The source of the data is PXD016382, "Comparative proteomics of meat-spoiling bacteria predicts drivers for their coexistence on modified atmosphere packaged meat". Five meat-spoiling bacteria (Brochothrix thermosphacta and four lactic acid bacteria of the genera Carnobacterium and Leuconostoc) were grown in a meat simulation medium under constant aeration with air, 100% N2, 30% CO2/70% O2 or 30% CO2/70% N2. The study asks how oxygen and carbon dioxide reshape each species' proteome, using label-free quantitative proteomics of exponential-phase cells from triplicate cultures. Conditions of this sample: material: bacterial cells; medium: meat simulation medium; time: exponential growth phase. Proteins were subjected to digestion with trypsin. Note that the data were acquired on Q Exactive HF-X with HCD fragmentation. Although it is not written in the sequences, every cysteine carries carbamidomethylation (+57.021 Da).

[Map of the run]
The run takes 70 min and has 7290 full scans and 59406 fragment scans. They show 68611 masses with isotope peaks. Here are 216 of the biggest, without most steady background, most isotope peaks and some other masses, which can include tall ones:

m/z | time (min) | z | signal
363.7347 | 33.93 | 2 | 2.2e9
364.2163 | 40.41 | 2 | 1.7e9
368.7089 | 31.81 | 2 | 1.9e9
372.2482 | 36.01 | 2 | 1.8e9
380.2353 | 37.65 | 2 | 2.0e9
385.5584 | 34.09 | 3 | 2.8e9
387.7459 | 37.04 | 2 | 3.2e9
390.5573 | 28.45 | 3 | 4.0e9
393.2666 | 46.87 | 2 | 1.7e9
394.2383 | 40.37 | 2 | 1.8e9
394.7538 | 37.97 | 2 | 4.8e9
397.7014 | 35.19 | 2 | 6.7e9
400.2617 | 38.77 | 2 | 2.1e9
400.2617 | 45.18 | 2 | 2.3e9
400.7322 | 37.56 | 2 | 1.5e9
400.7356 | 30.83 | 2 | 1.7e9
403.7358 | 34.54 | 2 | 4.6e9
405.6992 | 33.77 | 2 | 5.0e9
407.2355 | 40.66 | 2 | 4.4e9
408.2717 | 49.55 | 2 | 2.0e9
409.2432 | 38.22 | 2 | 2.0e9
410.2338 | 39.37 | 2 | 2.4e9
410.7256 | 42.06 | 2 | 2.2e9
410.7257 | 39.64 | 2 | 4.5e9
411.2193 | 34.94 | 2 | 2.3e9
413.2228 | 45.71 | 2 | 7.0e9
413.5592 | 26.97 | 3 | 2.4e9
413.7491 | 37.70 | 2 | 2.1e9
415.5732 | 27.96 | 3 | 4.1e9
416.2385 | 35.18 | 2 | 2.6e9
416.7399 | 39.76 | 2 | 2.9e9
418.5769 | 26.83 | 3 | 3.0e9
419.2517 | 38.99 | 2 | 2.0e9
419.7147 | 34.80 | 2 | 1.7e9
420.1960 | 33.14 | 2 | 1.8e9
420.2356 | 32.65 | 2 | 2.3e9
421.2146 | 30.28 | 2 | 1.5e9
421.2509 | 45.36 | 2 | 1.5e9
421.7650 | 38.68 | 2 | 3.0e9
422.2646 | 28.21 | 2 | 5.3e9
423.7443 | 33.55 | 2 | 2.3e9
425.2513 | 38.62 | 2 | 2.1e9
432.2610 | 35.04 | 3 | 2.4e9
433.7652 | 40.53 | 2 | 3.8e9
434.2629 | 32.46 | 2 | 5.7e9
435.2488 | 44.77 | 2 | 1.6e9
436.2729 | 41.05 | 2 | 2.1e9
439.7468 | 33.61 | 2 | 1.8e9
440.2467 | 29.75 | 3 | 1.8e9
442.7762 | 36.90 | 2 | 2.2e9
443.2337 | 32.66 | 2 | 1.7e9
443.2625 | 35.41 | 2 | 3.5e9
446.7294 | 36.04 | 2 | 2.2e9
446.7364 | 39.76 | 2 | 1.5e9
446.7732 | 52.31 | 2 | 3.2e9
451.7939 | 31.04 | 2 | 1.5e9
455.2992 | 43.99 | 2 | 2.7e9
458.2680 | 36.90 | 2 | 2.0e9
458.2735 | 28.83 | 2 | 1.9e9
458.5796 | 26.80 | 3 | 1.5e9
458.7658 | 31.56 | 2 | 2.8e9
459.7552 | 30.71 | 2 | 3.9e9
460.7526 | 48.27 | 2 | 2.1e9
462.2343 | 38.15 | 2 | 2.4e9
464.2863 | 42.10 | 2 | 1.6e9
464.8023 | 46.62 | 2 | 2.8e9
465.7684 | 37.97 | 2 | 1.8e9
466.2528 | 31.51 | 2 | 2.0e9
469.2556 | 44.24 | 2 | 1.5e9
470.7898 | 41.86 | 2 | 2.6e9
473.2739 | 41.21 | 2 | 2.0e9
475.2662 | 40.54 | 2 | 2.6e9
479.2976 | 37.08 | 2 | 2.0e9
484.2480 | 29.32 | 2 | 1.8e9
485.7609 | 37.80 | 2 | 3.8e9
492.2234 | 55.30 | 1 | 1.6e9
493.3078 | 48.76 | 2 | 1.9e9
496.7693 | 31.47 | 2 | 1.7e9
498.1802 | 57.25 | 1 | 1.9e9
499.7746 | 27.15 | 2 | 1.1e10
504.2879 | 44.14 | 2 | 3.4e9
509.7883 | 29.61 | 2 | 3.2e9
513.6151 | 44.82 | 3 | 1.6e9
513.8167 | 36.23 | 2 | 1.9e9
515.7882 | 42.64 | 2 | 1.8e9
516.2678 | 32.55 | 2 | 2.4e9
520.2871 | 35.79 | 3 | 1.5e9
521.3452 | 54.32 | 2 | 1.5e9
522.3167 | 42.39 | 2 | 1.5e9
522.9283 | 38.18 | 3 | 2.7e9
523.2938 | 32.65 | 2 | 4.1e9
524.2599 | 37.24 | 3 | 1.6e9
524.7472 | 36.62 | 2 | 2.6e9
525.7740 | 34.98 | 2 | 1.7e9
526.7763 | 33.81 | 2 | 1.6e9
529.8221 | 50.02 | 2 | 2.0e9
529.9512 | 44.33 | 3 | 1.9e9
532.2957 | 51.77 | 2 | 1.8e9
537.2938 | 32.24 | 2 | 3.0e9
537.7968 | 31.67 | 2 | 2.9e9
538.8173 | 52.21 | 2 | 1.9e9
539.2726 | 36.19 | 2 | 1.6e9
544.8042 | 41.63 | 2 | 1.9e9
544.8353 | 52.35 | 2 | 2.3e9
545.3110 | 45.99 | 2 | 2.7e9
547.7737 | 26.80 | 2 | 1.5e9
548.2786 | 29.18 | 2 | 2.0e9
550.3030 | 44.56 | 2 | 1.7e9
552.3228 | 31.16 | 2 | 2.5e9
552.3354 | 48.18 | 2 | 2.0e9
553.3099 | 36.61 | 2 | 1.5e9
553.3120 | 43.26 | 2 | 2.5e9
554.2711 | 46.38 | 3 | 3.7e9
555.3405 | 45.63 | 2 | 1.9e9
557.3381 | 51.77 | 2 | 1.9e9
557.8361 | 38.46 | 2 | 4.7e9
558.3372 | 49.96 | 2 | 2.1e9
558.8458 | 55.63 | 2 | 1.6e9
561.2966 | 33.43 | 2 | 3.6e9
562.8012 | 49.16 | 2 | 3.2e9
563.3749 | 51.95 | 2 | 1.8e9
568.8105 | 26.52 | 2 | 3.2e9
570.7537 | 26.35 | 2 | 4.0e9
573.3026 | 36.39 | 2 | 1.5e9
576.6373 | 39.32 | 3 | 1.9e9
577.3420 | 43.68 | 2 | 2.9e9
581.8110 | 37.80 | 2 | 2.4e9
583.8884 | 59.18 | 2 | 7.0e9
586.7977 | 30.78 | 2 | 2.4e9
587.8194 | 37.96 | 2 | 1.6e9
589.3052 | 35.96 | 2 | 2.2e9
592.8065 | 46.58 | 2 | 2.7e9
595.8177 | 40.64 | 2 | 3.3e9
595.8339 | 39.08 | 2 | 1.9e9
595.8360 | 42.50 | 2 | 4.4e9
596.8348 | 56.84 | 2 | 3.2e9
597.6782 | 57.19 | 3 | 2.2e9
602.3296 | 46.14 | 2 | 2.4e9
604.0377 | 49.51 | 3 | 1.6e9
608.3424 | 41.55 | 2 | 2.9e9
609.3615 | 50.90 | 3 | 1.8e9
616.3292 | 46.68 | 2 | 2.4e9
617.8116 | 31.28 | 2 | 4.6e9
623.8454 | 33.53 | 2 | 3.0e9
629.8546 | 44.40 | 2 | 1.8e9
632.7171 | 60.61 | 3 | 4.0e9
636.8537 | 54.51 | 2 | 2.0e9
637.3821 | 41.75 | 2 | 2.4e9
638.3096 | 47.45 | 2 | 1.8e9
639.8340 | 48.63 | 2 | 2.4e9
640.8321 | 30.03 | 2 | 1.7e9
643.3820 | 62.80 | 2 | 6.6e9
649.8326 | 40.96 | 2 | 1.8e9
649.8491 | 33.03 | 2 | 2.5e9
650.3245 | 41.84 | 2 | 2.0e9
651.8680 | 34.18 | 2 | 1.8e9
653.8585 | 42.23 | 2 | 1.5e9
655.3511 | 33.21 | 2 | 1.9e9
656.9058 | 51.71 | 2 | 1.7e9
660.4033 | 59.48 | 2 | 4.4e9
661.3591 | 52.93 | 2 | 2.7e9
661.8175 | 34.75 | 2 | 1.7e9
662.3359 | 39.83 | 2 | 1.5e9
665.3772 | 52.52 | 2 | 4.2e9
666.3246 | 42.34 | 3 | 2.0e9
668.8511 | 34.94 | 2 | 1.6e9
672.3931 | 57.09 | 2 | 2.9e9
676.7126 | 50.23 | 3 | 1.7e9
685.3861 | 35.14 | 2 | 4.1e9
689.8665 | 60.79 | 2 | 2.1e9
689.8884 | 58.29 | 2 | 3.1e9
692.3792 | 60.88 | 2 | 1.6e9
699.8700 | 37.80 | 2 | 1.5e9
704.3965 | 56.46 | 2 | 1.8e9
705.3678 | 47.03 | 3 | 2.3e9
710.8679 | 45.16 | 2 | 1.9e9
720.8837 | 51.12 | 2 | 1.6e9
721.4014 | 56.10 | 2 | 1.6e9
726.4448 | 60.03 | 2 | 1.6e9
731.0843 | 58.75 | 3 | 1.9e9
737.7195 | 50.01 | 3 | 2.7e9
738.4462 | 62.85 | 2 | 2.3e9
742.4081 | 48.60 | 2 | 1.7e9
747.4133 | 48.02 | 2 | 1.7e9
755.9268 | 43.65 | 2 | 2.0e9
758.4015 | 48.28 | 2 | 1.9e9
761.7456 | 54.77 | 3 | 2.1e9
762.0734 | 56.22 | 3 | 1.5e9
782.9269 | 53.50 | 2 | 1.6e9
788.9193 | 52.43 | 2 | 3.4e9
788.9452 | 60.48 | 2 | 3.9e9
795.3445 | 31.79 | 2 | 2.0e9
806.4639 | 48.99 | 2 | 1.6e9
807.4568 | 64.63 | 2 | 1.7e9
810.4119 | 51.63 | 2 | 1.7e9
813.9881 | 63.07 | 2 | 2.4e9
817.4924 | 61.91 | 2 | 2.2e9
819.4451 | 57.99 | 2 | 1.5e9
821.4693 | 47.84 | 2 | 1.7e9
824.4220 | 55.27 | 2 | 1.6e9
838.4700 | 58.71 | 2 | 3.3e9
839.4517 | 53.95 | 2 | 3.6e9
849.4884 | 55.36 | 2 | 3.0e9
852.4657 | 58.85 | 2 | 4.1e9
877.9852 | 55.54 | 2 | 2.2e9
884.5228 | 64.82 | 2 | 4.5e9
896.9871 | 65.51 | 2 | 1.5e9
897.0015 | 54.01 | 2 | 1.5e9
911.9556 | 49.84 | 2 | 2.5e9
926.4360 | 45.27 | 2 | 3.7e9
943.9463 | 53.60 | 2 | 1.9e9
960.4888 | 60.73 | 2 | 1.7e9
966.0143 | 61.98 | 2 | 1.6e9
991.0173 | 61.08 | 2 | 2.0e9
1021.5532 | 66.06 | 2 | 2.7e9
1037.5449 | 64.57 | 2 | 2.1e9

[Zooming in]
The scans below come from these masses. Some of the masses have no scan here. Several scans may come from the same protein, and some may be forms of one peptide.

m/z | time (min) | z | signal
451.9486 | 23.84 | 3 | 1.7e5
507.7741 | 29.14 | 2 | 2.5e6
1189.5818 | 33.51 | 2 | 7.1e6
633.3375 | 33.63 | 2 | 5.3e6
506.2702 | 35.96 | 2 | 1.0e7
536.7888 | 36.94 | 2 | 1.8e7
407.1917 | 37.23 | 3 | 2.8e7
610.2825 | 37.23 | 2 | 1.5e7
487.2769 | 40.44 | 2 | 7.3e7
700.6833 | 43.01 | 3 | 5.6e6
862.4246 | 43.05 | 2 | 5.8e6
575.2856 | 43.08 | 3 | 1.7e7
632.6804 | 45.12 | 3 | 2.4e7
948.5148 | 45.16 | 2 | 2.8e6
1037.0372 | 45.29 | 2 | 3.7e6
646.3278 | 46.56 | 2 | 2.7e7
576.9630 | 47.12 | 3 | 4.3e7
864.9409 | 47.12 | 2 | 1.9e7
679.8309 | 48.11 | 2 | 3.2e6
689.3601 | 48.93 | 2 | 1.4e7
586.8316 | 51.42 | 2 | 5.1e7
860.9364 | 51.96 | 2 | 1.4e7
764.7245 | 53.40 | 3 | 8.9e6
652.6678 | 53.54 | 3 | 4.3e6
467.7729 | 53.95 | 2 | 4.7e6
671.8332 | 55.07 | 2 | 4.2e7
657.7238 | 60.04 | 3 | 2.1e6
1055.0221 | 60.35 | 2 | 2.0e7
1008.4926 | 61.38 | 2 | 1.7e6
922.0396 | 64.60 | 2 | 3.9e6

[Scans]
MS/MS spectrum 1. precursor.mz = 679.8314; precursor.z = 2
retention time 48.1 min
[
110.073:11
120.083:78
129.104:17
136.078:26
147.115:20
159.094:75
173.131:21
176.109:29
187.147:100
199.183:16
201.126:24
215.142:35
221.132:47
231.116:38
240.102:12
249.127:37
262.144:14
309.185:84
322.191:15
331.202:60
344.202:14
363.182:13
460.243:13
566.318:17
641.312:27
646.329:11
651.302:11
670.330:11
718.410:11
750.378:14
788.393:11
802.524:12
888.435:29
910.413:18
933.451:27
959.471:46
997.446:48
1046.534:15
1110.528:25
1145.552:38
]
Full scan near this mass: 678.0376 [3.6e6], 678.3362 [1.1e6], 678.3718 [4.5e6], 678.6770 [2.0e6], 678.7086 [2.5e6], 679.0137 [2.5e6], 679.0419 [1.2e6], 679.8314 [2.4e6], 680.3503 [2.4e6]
Ions assigned: [(120.083, "immonium F"), (129.104, "y1-H2O"), (147.115, "y1"), (221.132, "a2"), (231.116, "b2-H2O"), (249.127, "b2"), (262.144, "y2"), (344.202, "b3-H2O"), (651.302, "y5"), (750.378, "y6"), (910.413, "y7"), (933.451, "y8-CH4SO"), (997.446, "y8"), (1046.534, "y9-CH4SO"), (1110.528, "y9")]
First choice: FTLSCVM(+15.99)EIDK
Estimated confidence: near certain

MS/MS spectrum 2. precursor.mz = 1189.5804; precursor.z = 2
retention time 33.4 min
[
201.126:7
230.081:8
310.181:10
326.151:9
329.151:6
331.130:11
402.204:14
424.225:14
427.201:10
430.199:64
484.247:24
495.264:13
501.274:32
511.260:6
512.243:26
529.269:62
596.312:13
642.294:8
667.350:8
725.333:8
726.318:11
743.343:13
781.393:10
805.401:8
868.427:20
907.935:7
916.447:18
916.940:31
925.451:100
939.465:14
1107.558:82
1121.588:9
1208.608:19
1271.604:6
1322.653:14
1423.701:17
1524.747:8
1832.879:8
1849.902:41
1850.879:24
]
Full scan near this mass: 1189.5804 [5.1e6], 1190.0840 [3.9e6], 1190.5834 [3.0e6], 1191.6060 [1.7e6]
Ions assigned: [(201.126, "b2"), (230.081, "int(DN)"), (310.181, "y2"), (326.151, "int(PNN)"), (329.151, "int(DNV)"), (331.130, "int(TDN)"), (402.204, "a4"), (424.225, "y3"), (427.201, "int(PNNT)"), (430.199, "b4"), (495.264, "y4"), (501.274, "a5"), (511.260, "b5-H2O"), (512.243, "b5-NH3"), (529.269, "b5"), (596.312, "y5"), (642.294, "int(PNNTTN)"), (667.350, "y6"), (781.393, "y7"), (868.427, "y8"), (916.447, "y18-H2O++"), (916.940, "y18-NH3++"), (925.451, "y18++"), (939.465, "y9"), (1107.558, "y11"), (1208.608, "y12"), (1271.604, "b12"), (1322.653, "y13"), (1423.701, "y14"), (1524.747, "y15"), (1832.879, "y18-NH3"), (1849.902, "y18")]
First choice: VTDNVPNNTTNTPAASNATANYK
Estimated confidence: near certain

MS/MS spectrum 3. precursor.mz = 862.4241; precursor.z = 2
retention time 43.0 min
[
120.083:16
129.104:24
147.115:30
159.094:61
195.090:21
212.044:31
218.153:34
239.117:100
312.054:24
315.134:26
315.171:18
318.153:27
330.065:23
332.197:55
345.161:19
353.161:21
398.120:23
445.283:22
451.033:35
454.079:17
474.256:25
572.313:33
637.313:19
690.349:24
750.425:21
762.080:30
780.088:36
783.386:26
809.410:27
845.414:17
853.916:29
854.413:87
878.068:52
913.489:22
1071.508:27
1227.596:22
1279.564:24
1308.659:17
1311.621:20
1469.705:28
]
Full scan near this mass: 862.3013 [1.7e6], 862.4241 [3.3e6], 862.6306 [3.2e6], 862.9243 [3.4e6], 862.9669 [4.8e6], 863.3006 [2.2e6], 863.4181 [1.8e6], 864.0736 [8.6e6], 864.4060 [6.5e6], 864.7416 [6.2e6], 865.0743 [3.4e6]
Ions assigned: [(120.083, "immonium F"), (129.104, "y1-H2O"), (147.115, "y1"), (159.094, "immonium W"), (218.153, "y2"), (315.171, "y3-NH3"), (332.197, "y3"), (345.161, "b3"), (445.283, "y4"), (690.349, "y12++"), (750.425, "y7"), (783.386, "y13++"), (853.916, "precursor-NH3++"), (913.489, "y8"), (1279.564, "b11")]
First choice: SAWSQNHYSAFINAK
Estimated confidence: near certain

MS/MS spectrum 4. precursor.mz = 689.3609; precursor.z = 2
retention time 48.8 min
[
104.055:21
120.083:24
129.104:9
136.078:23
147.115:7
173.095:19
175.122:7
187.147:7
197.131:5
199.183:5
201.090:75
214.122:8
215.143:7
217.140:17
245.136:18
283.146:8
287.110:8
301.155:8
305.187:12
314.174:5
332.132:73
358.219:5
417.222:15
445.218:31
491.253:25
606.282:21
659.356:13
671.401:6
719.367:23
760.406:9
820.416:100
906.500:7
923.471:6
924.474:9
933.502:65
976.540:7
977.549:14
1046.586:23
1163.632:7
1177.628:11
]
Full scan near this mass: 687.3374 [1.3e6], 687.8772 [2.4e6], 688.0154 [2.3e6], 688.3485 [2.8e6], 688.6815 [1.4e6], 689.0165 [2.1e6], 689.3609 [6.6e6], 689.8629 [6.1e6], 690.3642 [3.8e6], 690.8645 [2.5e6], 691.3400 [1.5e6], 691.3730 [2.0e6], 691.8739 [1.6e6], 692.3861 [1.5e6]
Ions assigned: [(104.055, "immonium M"), (129.104, "y1-H2O"), (147.115, "y1"), (173.095, "a2"), (187.147, "int(IT-CO)"), (197.131, "int(IT-H2O)"), (201.090, "b2"), (215.143, "int(IT)"), (217.140, "int(ML-CO)"), (245.136, "int(ML)"), (305.187, "y3"), (332.132, "b3"), (358.219, "int(MLI)"), (417.222, "a4"), (445.218, "b4"), (491.253, "y5"), (606.282, "y6"), (659.356, "b6"), (719.367, "y7"), (820.416, "y8"), (933.502, "y9"), (1046.586, "y10"), (1177.628, "y11")]
First choice: AEMLITIDGESAK
Estimated confidence: near certain

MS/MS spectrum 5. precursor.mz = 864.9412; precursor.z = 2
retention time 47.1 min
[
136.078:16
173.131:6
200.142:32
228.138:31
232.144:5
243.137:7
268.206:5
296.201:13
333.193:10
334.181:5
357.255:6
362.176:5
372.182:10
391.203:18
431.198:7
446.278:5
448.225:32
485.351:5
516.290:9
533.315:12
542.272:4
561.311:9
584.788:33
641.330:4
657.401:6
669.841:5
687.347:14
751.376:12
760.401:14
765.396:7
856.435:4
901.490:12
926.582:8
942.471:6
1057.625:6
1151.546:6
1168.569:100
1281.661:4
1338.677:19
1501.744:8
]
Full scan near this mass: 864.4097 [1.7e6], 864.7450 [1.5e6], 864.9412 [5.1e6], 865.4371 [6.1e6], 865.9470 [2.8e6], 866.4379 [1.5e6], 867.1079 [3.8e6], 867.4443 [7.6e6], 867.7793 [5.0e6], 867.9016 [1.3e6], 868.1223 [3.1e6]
Ions assigned: [(136.078, "immonium Y"), (200.142, "a2"), (228.138, "b2"), (232.144, "y2"), (333.193, "y3"), (334.181, "int(LYG)"), (391.203, "b3"), (431.198, "b4-NH3"), (446.278, "y4"), (448.225, "b4"), (533.315, "a5"), (561.311, "b5"), (584.788, "y10++"), (641.330, "y11++"), (669.841, "y12++"), (751.376, "y13++"), (942.471, "y8"), (1151.546, "y10-NH3"), (1168.569, "y10"), (1281.661, "y11"), (1338.677, "y12"), (1501.744, "y13")]
First choice: NLYGLPENMNHITGR
Estimated confidence: near certain

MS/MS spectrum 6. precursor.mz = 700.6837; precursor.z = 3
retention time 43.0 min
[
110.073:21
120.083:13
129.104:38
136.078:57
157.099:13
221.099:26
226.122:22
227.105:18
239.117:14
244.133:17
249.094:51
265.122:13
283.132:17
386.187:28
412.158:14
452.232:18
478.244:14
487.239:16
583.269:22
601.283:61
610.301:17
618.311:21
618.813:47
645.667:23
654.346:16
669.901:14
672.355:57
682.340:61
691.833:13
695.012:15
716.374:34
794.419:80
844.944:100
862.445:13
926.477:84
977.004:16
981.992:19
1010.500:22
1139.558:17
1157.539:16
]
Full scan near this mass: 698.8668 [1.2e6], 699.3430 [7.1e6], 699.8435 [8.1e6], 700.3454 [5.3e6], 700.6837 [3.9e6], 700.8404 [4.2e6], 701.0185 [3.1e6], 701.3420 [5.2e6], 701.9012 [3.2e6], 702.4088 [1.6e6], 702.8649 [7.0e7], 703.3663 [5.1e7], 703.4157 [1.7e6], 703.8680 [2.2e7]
Ions assigned: [(136.078, "immonium Y"), (221.099, "a2"), (249.094, "b2"), (412.158, "b3"), (695.012, "precursor-NH3+++"), (716.374, "y12++"), (794.419, "y14++"), (844.944, "y15++"), (926.477, "y16++"), (977.004, "y17++")]
First choice: M(+15.99)TYTGVNQILTDRDEATR
Estimated confidence: very likely

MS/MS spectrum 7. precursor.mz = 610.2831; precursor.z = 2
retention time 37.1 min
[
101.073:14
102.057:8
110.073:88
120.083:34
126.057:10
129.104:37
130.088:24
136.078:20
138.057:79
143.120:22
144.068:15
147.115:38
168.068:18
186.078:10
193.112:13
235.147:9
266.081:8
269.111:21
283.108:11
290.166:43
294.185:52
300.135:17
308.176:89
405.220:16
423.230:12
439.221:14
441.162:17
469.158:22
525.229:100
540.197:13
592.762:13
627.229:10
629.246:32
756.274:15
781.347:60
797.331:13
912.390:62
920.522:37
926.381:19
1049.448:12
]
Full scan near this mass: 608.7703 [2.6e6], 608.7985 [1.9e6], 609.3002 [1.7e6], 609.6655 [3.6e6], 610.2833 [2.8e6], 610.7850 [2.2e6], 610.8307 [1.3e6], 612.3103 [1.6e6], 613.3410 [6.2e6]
Ions assigned: [(102.057, "immonium E"), (110.073, "immonium H"), (120.083, "immonium F"), (129.104, "y1-H2O"), (130.088, "y1-NH3"), (143.120, "a2"), (147.115, "y1"), (269.111, "int(HM)"), (290.166, "b3-H2O"), (294.185, "y2"), (308.176, "b3"), (405.220, "y3-H2O"), (423.230, "y3"), (439.221, "b4"), (441.162, "int(HMGD)"), (525.229, "y9++"), (781.347, "y7"), (797.331, "b8"), (912.390, "y8"), (926.381, "b9"), (1049.448, "y9")]
First choice: GIHMGDADEFK
Estimated confidence: near certain

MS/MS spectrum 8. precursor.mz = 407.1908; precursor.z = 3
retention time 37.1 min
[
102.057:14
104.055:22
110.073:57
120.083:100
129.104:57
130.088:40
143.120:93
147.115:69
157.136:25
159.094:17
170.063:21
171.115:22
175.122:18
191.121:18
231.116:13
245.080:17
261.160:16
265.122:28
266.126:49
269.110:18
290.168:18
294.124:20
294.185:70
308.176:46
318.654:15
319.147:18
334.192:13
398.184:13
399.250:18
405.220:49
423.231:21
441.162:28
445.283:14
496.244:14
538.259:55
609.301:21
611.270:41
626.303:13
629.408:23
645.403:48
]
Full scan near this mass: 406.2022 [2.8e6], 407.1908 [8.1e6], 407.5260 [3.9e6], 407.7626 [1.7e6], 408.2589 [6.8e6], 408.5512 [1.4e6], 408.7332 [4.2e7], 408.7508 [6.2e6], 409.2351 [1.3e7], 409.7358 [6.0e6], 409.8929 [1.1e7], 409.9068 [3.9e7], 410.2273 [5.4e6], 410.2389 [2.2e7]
The same neutral mass as scan 7, in a different charge state and at about the same time. Shared peaks include that scan's b3, y1, y2 and y3.
Ions assigned: [(102.057, "immonium E"), (104.055, "immonium M"), (110.073, "immonium H"), (120.083, "immonium F"), (129.104, "y1-H2O"), (130.088, "y1-NH3"), (143.120, "a2"), (147.115, "y1"), (171.115, "b2"), (245.080, "int(DE)"), (269.110, "int(HM)"), (290.168, "b3-H2O"), (294.185, "y2"), (308.176, "b3"), (405.220, "y3-H2O"), (423.231, "y3"), (441.162, "int(HMGD)"), (496.244, "b5"), (538.259, "y4"), (609.301, "y5"), (611.270, "b6")]
First choice: GIHMGDADEFK
Estimated confidence: near certain

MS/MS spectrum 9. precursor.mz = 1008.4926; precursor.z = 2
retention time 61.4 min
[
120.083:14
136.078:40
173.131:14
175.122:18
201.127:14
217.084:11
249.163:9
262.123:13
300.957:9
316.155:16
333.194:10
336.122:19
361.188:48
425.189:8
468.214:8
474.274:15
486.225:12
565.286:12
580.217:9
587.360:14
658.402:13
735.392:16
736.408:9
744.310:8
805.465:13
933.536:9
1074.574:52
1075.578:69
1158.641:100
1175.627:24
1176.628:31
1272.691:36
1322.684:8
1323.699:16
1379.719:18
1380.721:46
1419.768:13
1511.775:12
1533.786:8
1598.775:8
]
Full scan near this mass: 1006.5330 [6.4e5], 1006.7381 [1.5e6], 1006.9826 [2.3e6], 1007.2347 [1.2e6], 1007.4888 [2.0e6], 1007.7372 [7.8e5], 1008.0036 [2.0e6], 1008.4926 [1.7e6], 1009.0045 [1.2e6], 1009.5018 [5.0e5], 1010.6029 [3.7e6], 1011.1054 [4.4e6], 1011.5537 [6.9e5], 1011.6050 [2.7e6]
Ions assigned: [(120.083, "immonium F"), (136.078, "immonium Y"), (175.122, "y1"), (262.123, "int(FN)"), (336.122, "b3"), (361.188, "y3"), (425.189, "int(YFN)"), (474.274, "y4"), (580.217, "b5-NH3"), (587.360, "y5"), (658.402, "y6"), (744.310, "b6"), (805.465, "y7"), (933.536, "y8"), (1158.641, "y10"), (1272.691, "y11"), (1419.768, "y12"), (1533.786, "y13")]
First choice: GDYFNFNPQQFALIGER
Estimated confidence: very likely

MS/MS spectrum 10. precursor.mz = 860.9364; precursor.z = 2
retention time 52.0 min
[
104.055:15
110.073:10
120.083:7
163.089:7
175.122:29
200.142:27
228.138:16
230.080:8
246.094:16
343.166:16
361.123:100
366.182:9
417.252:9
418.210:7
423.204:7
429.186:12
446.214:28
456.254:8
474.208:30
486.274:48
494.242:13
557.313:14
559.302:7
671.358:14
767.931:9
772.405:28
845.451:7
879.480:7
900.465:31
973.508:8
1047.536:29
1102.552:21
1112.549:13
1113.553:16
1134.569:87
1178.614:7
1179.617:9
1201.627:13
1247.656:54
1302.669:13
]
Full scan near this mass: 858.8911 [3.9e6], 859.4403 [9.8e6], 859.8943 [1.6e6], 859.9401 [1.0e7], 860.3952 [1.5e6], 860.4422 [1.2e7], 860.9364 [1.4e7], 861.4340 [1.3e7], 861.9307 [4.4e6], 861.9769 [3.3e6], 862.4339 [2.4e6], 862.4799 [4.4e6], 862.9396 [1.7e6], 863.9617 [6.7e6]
Ions assigned: [(104.055, "immonium M"), (120.083, "immonium F"), (175.122, "y1"), (230.080, "int(ND)"), (246.094, "b2"), (343.166, "int(NDI)"), (361.123, "b3"), (446.214, "a4"), (456.254, "int(NDIL)"), (474.208, "b4"), (486.274, "y4"), (557.313, "y5"), (671.358, "y6"), (772.405, "y7"), (900.465, "y8"), (1047.536, "y9"), (1134.569, "y10"), (1247.656, "y11")]
First choice: MNDILSFQTNAPVDR
Estimated confidence: near certain

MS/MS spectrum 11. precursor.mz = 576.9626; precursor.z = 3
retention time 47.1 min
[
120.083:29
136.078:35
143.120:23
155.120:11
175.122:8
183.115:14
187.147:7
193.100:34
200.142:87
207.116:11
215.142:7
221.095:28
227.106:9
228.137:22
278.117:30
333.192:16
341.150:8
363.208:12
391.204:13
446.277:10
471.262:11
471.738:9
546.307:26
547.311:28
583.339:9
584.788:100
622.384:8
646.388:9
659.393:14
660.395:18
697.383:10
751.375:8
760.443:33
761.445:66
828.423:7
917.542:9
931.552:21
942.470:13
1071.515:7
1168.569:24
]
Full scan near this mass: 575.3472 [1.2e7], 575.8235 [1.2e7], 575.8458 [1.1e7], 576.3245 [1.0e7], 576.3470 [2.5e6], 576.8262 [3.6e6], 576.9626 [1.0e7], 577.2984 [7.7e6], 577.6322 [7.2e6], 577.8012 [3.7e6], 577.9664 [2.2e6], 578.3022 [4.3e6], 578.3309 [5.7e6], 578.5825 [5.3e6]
The same neutral mass as scan 5, at another charge and at about the same time. Recurring here: that scan's b2, b3, y3, y4, y8, y10, y10++ and y13++.
Ions assigned: [(136.078, "immonium Y"), (175.122, "y1"), (187.147, "int(IT-CO)"), (200.142, "a2"), (215.142, "int(IT)"), (227.106, "int(PE)"), (228.137, "b2"), (333.192, "y3"), (341.150, "int(PEN)"), (363.208, "a3"), (391.204, "b3"), (446.277, "y4"), (471.738, "y8++"), (583.339, "y5"), (584.788, "y10++"), (697.383, "y6"), (751.375, "y13++"), (828.423, "y7"), (942.470, "y8"), (1071.515, "y9"), (1168.569, "y10")]
First choice: NLYGLPENMNHITGR
Estimated confidence: near certain
Probable second peptide in the scan: GYGITLGNSLR, charge 2, m/z 575.82; its peaks: b2 221.095, b3 278.117, y5 546.307, y6 659.393, y7 760.443

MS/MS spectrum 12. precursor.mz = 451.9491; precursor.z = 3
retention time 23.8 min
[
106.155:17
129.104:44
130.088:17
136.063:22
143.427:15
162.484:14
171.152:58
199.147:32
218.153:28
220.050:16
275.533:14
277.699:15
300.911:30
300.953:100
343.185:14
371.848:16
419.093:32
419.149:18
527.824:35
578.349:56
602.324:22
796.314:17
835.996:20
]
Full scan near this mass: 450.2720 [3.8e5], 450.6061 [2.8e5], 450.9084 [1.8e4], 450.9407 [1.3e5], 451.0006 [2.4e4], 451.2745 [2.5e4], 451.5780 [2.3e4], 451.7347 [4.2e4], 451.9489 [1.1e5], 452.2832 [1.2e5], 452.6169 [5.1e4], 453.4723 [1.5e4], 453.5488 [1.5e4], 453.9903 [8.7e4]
Ions assigned: [(129.104, "y1-H2O"), (130.088, "y1-NH3"), (171.152, "a2"), (199.147, "b2"), (218.153, "y2"), (527.824, "y10++"), (578.349, "y11++"), (602.324, "y6")]
First choice: VVTPVKKPATN(+0.98)AK
Estimated confidence: very likely

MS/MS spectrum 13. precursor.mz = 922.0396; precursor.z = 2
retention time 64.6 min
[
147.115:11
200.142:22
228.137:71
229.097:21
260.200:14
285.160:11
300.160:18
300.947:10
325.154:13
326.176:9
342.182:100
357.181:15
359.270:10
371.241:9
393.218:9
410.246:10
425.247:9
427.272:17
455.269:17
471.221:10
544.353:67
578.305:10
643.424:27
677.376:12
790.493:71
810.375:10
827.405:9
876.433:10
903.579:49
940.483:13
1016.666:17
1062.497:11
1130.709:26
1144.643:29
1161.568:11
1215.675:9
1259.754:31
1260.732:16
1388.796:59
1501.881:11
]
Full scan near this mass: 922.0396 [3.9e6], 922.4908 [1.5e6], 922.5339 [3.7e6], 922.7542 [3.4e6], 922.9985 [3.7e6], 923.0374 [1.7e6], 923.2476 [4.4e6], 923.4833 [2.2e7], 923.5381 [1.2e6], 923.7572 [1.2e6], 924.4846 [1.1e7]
Ions assigned: [(147.115, "y1"), (200.142, "a2"), (228.137, "b2"), (229.097, "int(NN)"), (260.200, "y2"), (285.160, "int(VGQ)"), (325.154, "b3-NH3"), (342.182, "b3"), (357.181, "int(NIE)"), (359.270, "y3"), (427.272, "a4"), (455.269, "b4"), (544.353, "y5"), (643.424, "y6"), (790.493, "y7"), (810.375, "b7-NH3"), (827.405, "b7"), (903.579, "y8"), (940.483, "b8"), (1016.666, "y9"), (1130.709, "y10"), (1259.754, "y11"), (1388.796, "y12"), (1501.881, "y13")]
First choice: INNIEENLIFVGQVLK
Estimated confidence: very likely

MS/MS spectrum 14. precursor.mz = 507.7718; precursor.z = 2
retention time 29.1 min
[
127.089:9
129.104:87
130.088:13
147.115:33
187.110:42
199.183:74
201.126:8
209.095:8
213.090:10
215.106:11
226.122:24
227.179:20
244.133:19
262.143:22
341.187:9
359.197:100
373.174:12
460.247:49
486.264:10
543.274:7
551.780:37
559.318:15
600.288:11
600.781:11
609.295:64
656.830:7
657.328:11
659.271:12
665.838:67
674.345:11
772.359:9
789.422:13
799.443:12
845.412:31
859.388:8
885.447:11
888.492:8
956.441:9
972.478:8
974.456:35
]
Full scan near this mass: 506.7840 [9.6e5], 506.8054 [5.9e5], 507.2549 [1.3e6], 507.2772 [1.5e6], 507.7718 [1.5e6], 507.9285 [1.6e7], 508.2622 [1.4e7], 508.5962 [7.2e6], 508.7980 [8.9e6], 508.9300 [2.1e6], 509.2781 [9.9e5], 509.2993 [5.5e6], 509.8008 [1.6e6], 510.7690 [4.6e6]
Ions assigned: none made
First choice: no confident match

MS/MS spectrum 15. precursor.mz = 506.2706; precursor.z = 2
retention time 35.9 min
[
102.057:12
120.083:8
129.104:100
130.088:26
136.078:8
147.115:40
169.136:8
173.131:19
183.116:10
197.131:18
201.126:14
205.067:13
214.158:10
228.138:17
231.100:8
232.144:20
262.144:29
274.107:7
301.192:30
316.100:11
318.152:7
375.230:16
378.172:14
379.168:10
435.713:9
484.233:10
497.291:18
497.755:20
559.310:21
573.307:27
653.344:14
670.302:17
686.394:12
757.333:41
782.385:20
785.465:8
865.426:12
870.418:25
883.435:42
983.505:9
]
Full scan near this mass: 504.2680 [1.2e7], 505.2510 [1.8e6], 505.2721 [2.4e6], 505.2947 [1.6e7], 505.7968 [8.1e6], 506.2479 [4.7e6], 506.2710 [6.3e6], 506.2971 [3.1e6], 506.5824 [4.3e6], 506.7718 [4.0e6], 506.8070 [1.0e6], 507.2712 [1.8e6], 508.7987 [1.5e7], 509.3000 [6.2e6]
Ions assigned: [(102.057, "immonium E"), (120.083, "immonium F"), (129.104, "y1-H2O"), (130.088, "y1-NH3"), (147.115, "y1"), (262.144, "y2"), (375.230, "y3"), (378.172, "int(TEF)"), (497.755, "precursor-NH3++"), (653.344, "y5"), (782.385, "y6"), (865.426, "b7"), (883.435, "y7")]
First choice: KTEFMLDK
Estimated confidence: near certain
Probable second peptide in the scan: LSEGM(+15.99)ILSGEHDGR, charge 3, m/z 506.25; its peaks: b2 201.126, y2 232.144, y4 484.233, y6 670.302, y7 757.333, y8 870.418, y9 983.505

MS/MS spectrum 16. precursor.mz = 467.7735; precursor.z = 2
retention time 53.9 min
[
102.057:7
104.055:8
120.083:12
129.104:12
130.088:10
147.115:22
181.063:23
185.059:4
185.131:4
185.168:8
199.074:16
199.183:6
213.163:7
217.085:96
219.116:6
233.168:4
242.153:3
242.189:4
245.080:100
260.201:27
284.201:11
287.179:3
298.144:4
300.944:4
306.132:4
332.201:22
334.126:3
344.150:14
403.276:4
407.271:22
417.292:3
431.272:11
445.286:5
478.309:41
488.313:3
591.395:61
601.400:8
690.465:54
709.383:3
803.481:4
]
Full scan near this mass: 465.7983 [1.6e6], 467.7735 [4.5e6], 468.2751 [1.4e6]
Ions assigned: [(102.057, "immonium E"), (120.083, "immonium F"), (129.104, "y1-H2O"), (130.088, "y1-NH3"), (147.115, "y1"), (185.131, "int(IA)"), (185.168, "int(VI-CO)"), (213.163, "int(VI)"), (217.085, "a2"), (219.116, "int(AF)"), (242.189, "y2-H2O"), (245.080, "b2"), (260.201, "y2"), (284.201, "int(VIA)"), (332.201, "int(IAF)"), (344.150, "b3"), (407.271, "y3"), (431.272, "int(VIAF)"), (445.286, "int(IAFL)"), (478.309, "y4"), (591.395, "y5"), (690.465, "y6")]
First choice: DEVIAFLK
Estimated confidence: near certain

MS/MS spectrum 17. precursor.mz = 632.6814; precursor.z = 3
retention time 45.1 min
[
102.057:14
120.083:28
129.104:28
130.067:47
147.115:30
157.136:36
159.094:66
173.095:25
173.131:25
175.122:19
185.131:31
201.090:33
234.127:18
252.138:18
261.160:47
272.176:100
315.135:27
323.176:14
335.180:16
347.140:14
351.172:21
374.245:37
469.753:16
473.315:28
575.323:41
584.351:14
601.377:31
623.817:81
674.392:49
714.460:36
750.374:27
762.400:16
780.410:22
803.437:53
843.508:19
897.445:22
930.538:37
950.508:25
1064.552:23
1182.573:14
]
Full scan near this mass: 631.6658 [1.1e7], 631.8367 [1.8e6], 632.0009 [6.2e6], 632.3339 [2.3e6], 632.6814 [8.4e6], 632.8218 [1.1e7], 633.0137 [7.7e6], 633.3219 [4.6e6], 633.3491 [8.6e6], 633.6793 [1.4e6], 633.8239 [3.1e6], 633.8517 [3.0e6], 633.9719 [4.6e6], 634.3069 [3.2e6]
Ions assigned: [(102.057, "immonium E"), (129.104, "y1-H2O"), (147.115, "y1"), (157.136, "a2"), (159.094, "immonium W"), (185.131, "b2"), (261.160, "y2"), (374.245, "y3"), (473.315, "y4"), (584.351, "y5-NH3"), (601.377, "y5"), (714.460, "y6"), (762.400, "b8-H2O"), (780.410, "b8"), (843.508, "y7"), (930.538, "y8"), (1182.573, "b11")]
First choice: IAAQHGTTWSELQVINK
Estimated confidence: near certain
Probable second peptide in the scan: AENFEVTDAIR, charge 2, m/z 632.82; its peaks: y1 175.122, b2 201.090, b3 315.135, y5 575.323, y6 674.392, y7 803.437, y8 950.508, y9 1064.552

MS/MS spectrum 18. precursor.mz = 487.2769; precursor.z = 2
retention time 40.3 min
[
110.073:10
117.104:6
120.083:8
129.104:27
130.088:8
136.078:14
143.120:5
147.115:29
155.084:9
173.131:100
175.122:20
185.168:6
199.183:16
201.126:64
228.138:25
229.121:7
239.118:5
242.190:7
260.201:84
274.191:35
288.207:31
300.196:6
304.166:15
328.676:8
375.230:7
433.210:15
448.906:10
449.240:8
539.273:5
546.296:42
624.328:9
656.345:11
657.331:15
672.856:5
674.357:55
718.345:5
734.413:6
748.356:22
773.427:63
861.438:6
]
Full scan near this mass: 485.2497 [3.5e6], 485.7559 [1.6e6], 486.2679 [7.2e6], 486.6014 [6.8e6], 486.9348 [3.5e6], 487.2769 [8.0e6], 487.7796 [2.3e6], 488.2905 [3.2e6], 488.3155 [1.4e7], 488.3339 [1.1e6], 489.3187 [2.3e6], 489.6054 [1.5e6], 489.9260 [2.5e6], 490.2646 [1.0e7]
Ions assigned: [(173.131, "a2"), (175.122, "y1"), (201.126, "b2"), (228.138, "int(VQ)"), (300.196, "b3"), (304.166, "y2"), (328.676, "y5-H2O++"), (433.210, "y3"), (546.296, "y4"), (656.345, "y5-H2O"), (657.331, "y5-NH3"), (674.357, "y5"), (773.427, "y6")]
First choice: SLVQLEER
Estimated confidence: near certain

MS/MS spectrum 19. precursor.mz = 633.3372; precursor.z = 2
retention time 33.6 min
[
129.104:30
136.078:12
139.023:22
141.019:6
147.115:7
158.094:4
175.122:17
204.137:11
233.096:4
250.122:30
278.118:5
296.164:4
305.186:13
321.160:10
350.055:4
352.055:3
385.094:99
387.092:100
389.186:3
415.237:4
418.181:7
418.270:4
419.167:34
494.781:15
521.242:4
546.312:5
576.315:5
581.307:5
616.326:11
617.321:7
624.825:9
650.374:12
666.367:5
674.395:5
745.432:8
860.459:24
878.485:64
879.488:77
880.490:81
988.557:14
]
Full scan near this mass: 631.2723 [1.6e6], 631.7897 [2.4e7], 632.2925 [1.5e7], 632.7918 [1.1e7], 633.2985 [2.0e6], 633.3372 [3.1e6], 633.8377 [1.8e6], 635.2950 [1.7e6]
Ions assigned: [(129.104, "y1-H2O"), (136.078, "immonium Y"), (147.115, "y1"), (204.137, "y2"), (250.122, "a2"), (278.118, "b2"), (305.186, "y3"), (389.186, "b7++"), (418.270, "y4"), (494.781, "y10++"), (521.242, "b4"), (576.315, "y11++"), (624.825, "precursor-NH3++"), (674.395, "y7"), (745.432, "y8"), (860.459, "y9"), (988.557, "y10")]
First choice: NYKDAANALTGK
Estimated confidence: near certain

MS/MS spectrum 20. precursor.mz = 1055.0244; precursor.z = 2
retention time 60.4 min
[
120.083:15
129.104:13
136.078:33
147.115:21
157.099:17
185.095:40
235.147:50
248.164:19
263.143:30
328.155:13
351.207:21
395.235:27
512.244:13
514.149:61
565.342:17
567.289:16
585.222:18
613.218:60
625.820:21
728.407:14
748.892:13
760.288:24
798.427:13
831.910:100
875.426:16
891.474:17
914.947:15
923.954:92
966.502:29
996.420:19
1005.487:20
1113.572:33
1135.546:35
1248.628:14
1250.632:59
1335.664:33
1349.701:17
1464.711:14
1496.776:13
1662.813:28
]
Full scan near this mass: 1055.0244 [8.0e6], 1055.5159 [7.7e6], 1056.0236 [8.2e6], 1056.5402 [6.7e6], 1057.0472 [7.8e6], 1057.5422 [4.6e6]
Ions assigned: [(120.083, "immonium F"), (129.104, "y1-H2O"), (136.078, "immonium Y"), (147.115, "y1"), (157.099, "int(PS-CO)"), (185.095, "int(PS)"), (235.147, "a2"), (248.164, "y2"), (263.143, "b2"), (328.155, "int(PTE)"), (395.235, "y3"), (512.244, "int(PSPTE)"), (565.342, "y5"), (728.407, "y6"), (831.910, "y14++"), (875.426, "y15++"), (891.474, "y7"), (914.947, "y16-H2O++"), (923.954, "y16++"), (1005.487, "y17++"), (1135.546, "y9"), (1248.628, "y10"), (1335.664, "y11"), (1464.711, "y12"), (1662.813, "y14")]
First choice: VYPSPTESIEDYYGLFTK
Estimated confidence: near certain

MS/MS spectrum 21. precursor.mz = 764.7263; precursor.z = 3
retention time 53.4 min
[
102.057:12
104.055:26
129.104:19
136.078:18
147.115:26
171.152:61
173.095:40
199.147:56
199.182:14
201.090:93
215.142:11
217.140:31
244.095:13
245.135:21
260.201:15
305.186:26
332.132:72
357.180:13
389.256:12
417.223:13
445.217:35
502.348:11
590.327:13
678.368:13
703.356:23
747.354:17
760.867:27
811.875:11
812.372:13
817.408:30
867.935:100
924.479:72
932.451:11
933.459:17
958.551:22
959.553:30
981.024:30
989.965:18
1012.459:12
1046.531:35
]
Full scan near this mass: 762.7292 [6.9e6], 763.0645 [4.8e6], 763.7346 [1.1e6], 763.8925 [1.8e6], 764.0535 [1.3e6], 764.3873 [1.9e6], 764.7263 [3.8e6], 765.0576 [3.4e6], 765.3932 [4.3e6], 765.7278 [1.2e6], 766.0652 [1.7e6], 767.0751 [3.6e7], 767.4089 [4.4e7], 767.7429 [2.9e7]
Relative to scan 4, this peptide measures about 914.45 Da heavier. Shared peaks include that scan's b2, b3, b4, y1 and y3.
Ions assigned: [(102.057, "immonium E"), (104.055, "immonium M"), (129.104, "y1-H2O"), (147.115, "y1"), (173.095, "a2"), (201.090, "b2"), (215.142, "int(IT)"), (217.140, "int(ML-CO)"), (245.135, "int(ML)"), (305.186, "y3"), (332.132, "b3"), (417.223, "a4"), (445.217, "b4"), (590.327, "y6"), (703.356, "y14++"), (760.867, "y15++"), (817.408, "y16++"), (867.935, "y17++"), (924.479, "y18++"), (933.459, "y9"), (981.024, "y19++")]
First choice: AEMLITIDGESAKDLDDAVSAK
Estimated confidence: very likely

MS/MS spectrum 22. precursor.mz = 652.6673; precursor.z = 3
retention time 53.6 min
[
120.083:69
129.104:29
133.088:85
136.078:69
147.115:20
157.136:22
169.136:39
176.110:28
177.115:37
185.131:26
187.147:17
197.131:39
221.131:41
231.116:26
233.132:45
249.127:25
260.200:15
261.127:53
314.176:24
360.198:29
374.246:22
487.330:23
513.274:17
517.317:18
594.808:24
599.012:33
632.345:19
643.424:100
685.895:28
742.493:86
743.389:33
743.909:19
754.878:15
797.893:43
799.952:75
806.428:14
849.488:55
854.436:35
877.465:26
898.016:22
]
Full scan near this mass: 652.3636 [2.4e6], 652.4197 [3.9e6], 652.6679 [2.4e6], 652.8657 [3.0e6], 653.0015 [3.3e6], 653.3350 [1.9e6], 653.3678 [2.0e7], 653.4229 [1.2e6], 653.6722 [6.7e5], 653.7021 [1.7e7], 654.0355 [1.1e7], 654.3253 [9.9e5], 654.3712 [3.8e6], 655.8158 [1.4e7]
Ions assigned: [(120.083, "immonium F"), (221.131, "a2"), (231.116, "b2-H2O"), (249.127, "b2"), (517.317, "y5"), (632.345, "y6"), (797.893, "y14++"), (854.436, "y15++")]
First choice: FTLSCVMEIDKN(+0.98)GSVVR
Estimated confidence: likely

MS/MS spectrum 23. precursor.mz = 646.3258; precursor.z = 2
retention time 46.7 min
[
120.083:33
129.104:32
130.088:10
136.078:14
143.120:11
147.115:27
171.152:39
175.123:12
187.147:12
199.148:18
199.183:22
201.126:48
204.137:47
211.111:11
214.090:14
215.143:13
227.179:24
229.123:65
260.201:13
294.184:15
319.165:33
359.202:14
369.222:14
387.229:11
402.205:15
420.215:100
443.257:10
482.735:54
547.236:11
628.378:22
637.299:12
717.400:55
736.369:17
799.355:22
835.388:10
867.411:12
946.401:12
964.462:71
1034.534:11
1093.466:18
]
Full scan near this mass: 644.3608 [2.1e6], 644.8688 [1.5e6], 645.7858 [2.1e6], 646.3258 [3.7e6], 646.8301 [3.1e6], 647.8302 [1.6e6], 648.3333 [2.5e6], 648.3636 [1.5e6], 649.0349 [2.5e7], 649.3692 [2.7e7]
Ions assigned: [(129.104, "y1-H2O"), (130.088, "y1-NH3"), (147.115, "y1"), (201.126, "a2"), (211.111, "b2-H2O"), (229.123, "b2"), (482.735, "y8++"), (637.299, "y5"), (736.369, "y6"), (867.411, "y7"), (964.462, "y8")]
First choice: EVVPMVETMEK
Estimated confidence: near certain

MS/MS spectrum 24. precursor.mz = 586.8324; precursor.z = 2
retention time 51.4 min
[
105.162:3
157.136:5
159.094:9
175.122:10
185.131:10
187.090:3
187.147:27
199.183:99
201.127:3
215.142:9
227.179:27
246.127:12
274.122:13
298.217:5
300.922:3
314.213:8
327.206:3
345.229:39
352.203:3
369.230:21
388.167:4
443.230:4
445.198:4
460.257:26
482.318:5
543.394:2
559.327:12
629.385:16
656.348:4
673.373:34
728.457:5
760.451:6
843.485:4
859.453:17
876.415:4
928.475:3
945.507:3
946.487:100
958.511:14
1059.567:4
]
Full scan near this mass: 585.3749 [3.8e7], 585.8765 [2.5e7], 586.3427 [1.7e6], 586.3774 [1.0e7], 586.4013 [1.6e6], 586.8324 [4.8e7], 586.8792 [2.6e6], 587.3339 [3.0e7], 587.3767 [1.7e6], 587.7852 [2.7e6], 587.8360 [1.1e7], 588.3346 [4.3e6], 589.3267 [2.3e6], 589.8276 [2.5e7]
Ions assigned: [(175.122, "y1"), (187.147, "a2"), (215.142, "b2"), (352.203, "y3-NH3"), (369.230, "y3"), (445.198, "b4"), (482.318, "y4"), (629.385, "y5"), (728.457, "y6"), (843.485, "y7"), (958.511, "y8")]
First choice: TLDDVFIPPR
Estimated confidence: very likely

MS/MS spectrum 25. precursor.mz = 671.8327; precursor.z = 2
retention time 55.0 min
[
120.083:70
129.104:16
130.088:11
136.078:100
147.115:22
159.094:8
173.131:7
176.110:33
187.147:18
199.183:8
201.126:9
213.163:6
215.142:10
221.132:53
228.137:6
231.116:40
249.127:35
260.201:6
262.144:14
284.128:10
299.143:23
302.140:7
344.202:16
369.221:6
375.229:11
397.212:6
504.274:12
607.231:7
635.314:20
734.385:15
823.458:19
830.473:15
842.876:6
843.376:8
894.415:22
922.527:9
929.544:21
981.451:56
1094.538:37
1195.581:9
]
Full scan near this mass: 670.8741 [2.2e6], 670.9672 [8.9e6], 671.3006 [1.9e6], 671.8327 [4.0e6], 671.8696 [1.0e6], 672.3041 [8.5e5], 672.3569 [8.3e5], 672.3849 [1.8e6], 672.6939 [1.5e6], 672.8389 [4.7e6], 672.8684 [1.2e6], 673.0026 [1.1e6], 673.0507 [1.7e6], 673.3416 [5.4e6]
Against scan 1, the neutral mass is about 16.00 Da lighter. Recurring here: scan 1's b2, y1 and y2. Shifted by that mass: that scan's y5 to 635.314, y6 to 734.385, y7 to 894.415, y8 to 981.451, y9 to 1094.538.
Ions assigned: [(120.083, "immonium F"), (129.104, "y1-H2O"), (130.088, "y1-NH3"), (147.115, "y1"), (173.131, "int(LS-CO)"), (187.147, "int(TL-CO)"), (201.126, "int(LS)"), (215.142, "int(TL)"), (221.132, "a2"), (231.116, "b2-H2O"), (249.127, "b2"), (262.144, "y2"), (344.202, "b3-H2O"), (375.229, "y3"), (504.274, "y4"), (635.314, "y5"), (734.385, "y6"), (894.415, "y7"), (981.451, "y8"), (1094.538, "y9"), (1195.581, "y10")]
First choice: FTLSCVMEIDK
Estimated confidence: near certain

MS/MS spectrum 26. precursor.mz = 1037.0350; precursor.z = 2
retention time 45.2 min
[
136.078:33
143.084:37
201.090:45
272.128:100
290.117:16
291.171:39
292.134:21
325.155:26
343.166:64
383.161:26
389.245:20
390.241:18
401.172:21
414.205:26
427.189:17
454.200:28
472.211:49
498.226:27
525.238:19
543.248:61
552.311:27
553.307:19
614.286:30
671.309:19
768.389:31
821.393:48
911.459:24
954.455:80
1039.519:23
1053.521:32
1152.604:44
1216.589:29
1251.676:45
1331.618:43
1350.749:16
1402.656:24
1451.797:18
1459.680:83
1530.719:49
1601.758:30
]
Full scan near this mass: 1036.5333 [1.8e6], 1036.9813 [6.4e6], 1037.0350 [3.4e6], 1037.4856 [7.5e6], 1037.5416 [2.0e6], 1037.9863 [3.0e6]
Ions assigned: [(136.078, "immonium Y"), (290.117, "b3-H2O"), (291.171, "y3"), (390.241, "y4"), (553.307, "y5"), (821.393, "b8"), (911.459, "y8"), (1039.519, "y9"), (1152.604, "y10"), (1251.676, "y11"), (1350.749, "y12"), (1451.797, "y13")]
First choice: GSYQGQTVVLQTQEYVGSK with an M+1 precursor
Estimated confidence: near certain

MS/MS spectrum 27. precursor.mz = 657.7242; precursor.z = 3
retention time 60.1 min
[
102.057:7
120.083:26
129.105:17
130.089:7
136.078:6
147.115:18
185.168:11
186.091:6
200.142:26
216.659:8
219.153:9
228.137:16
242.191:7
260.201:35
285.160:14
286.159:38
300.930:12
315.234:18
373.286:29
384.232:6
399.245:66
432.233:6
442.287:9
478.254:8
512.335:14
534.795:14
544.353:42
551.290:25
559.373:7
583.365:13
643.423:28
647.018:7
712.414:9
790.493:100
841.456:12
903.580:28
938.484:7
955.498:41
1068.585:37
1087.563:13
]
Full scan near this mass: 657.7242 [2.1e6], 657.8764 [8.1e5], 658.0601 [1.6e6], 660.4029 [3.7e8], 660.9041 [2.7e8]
Relative to scan 13, this peptide measures about 128.09 Da heavier. The peaks in common include that scan's y1, y2, y5, y6, y7 and y8. Shifted by that mass: scan 13's b4 to 583.365 (b5 here), b7 to 955.498 (b8 here), b8 to 1068.585 (b9 here).
Ions assigned: [(102.057, "immonium E"), (120.083, "immonium F"), (129.105, "y1-H2O"), (130.089, "y1-NH3"), (147.115, "y1"), (186.091, "int(GQ)"), (200.142, "int(IN-CO)"), (228.137, "int(IN)"), (242.191, "b2"), (260.201, "y2"), (285.160, "int(VGQ)"), (384.232, "int(VGQV)"), (432.233, "int(FVGQ)"), (478.254, "b8++"), (534.795, "b9++"), (544.353, "y5"), (583.365, "b5"), (643.423, "y6"), (712.414, "b6"), (790.493, "y7"), (841.456, "b7"), (903.580, "y8"), (955.498, "b8"), (1068.585, "b9")]
First choice: KINNIEENLIFVGQVLK
Estimated confidence: near certain

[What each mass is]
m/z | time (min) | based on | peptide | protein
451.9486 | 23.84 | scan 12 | VVTPVKKPATN(+0.98)AK | Peptidoglycan hydrolase (A0A2X0QIA0)
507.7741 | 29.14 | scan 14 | unlabelled | -
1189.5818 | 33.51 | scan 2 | VTDNVPNNTTNTPAASNATANYK | Peptidoglycan hydrolase (A0A2X0QIA0)
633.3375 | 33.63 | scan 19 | NYKDAANALTGK | Peptidoglycan hydrolase (A0A2X0QIA0)
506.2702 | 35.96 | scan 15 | KTEFMLDK | rnr
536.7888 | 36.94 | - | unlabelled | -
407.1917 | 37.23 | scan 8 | GIHMGDADEFK | rnr
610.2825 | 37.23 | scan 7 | GIHMGDADEFK | rnr
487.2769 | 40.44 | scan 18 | SLVQLEER | rnr
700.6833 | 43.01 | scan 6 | M(+15.99)TYTGVNQILTDRDEATR | rnr
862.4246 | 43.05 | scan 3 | SAWSQNHYSAFINAK | Peptidoglycan hydrolase (A0A2X0QIA0)
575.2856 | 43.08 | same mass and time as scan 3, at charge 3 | SAWSQNHYSAFINAK | Peptidoglycan hydrolase (A0A2X0QIA0)
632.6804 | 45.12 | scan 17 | IAAQHGTTWSELQVINK | Peptidoglycan hydrolase (A0A2X0QIA0)
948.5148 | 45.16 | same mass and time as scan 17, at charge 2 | IAAQHGTTWSELQVINK | Peptidoglycan hydrolase (A0A2X0QIA0)
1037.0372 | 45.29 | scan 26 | GSYQGQTVVLQTQEYVGSK with an M+1 precursor | Peptidoglycan hydrolase (A0A2X0QIA0)
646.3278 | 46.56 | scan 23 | EVVPMVETMEK | rnr
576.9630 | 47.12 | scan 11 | NLYGLPENMNHITGR | rnr
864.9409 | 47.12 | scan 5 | NLYGLPENMNHITGR | rnr
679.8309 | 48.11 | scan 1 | FTLSCVM(+15.99)EIDK | rnr
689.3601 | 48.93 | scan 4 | AEMLITIDGESAK | rnr
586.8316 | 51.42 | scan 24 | TLDDVFIPPR | rnr
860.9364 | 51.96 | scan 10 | MNDILSFQTNAPVDR | Uncharacterized protein (A0A1D2JQY4)
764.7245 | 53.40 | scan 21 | AEMLITIDGESAKDLDDAVSAK | rnr
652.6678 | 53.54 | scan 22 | FTLSCVMEIDKN(+0.98)GSVVR (uncertain) | rnr, if the peptide is right
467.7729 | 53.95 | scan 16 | DEVIAFLK | rnr
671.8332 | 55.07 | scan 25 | FTLSCVMEIDK | rnr
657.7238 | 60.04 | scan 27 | KINNIEENLIFVGQVLK | Peptidoglycan hydrolase (A0A2X0QIA0)
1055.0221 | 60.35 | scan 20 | VYPSPTESIEDYYGLFTK | Peptidoglycan hydrolase (A0A2X0QIA0)
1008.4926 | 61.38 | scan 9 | GDYFNFNPQQFALIGER | rnr
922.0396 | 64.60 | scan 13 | INNIEENLIFVGQVLK | Peptidoglycan hydrolase (A0A2X0QIA0)

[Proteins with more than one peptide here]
- Scans 1, 4, 5, 6, 7, 8, 9, 11, 15, 16, 18, 21, 23, 24 and 25: 12 peptides of Ribonuclease R (rnr, A0A1D2JW07). These scans cover residues 9-16, 31-41, 46-53, 62-76, 93-102, 256-277, 342-352, 372-389, 394-404, 622-629 and 665-681 of its 788 residues. Scan 22 may belong here too.
- Scans 2, 3, 12, 13, 17, 19, 20, 26 and 27: 9 peptides of Peptidoglycan hydrolase (BTBSAS_20194, A0A2X0QIA0). These scans cover residues 58-74, 183-201, 211-255, 350-372, 418-430 and 443-459 of its 475 residues.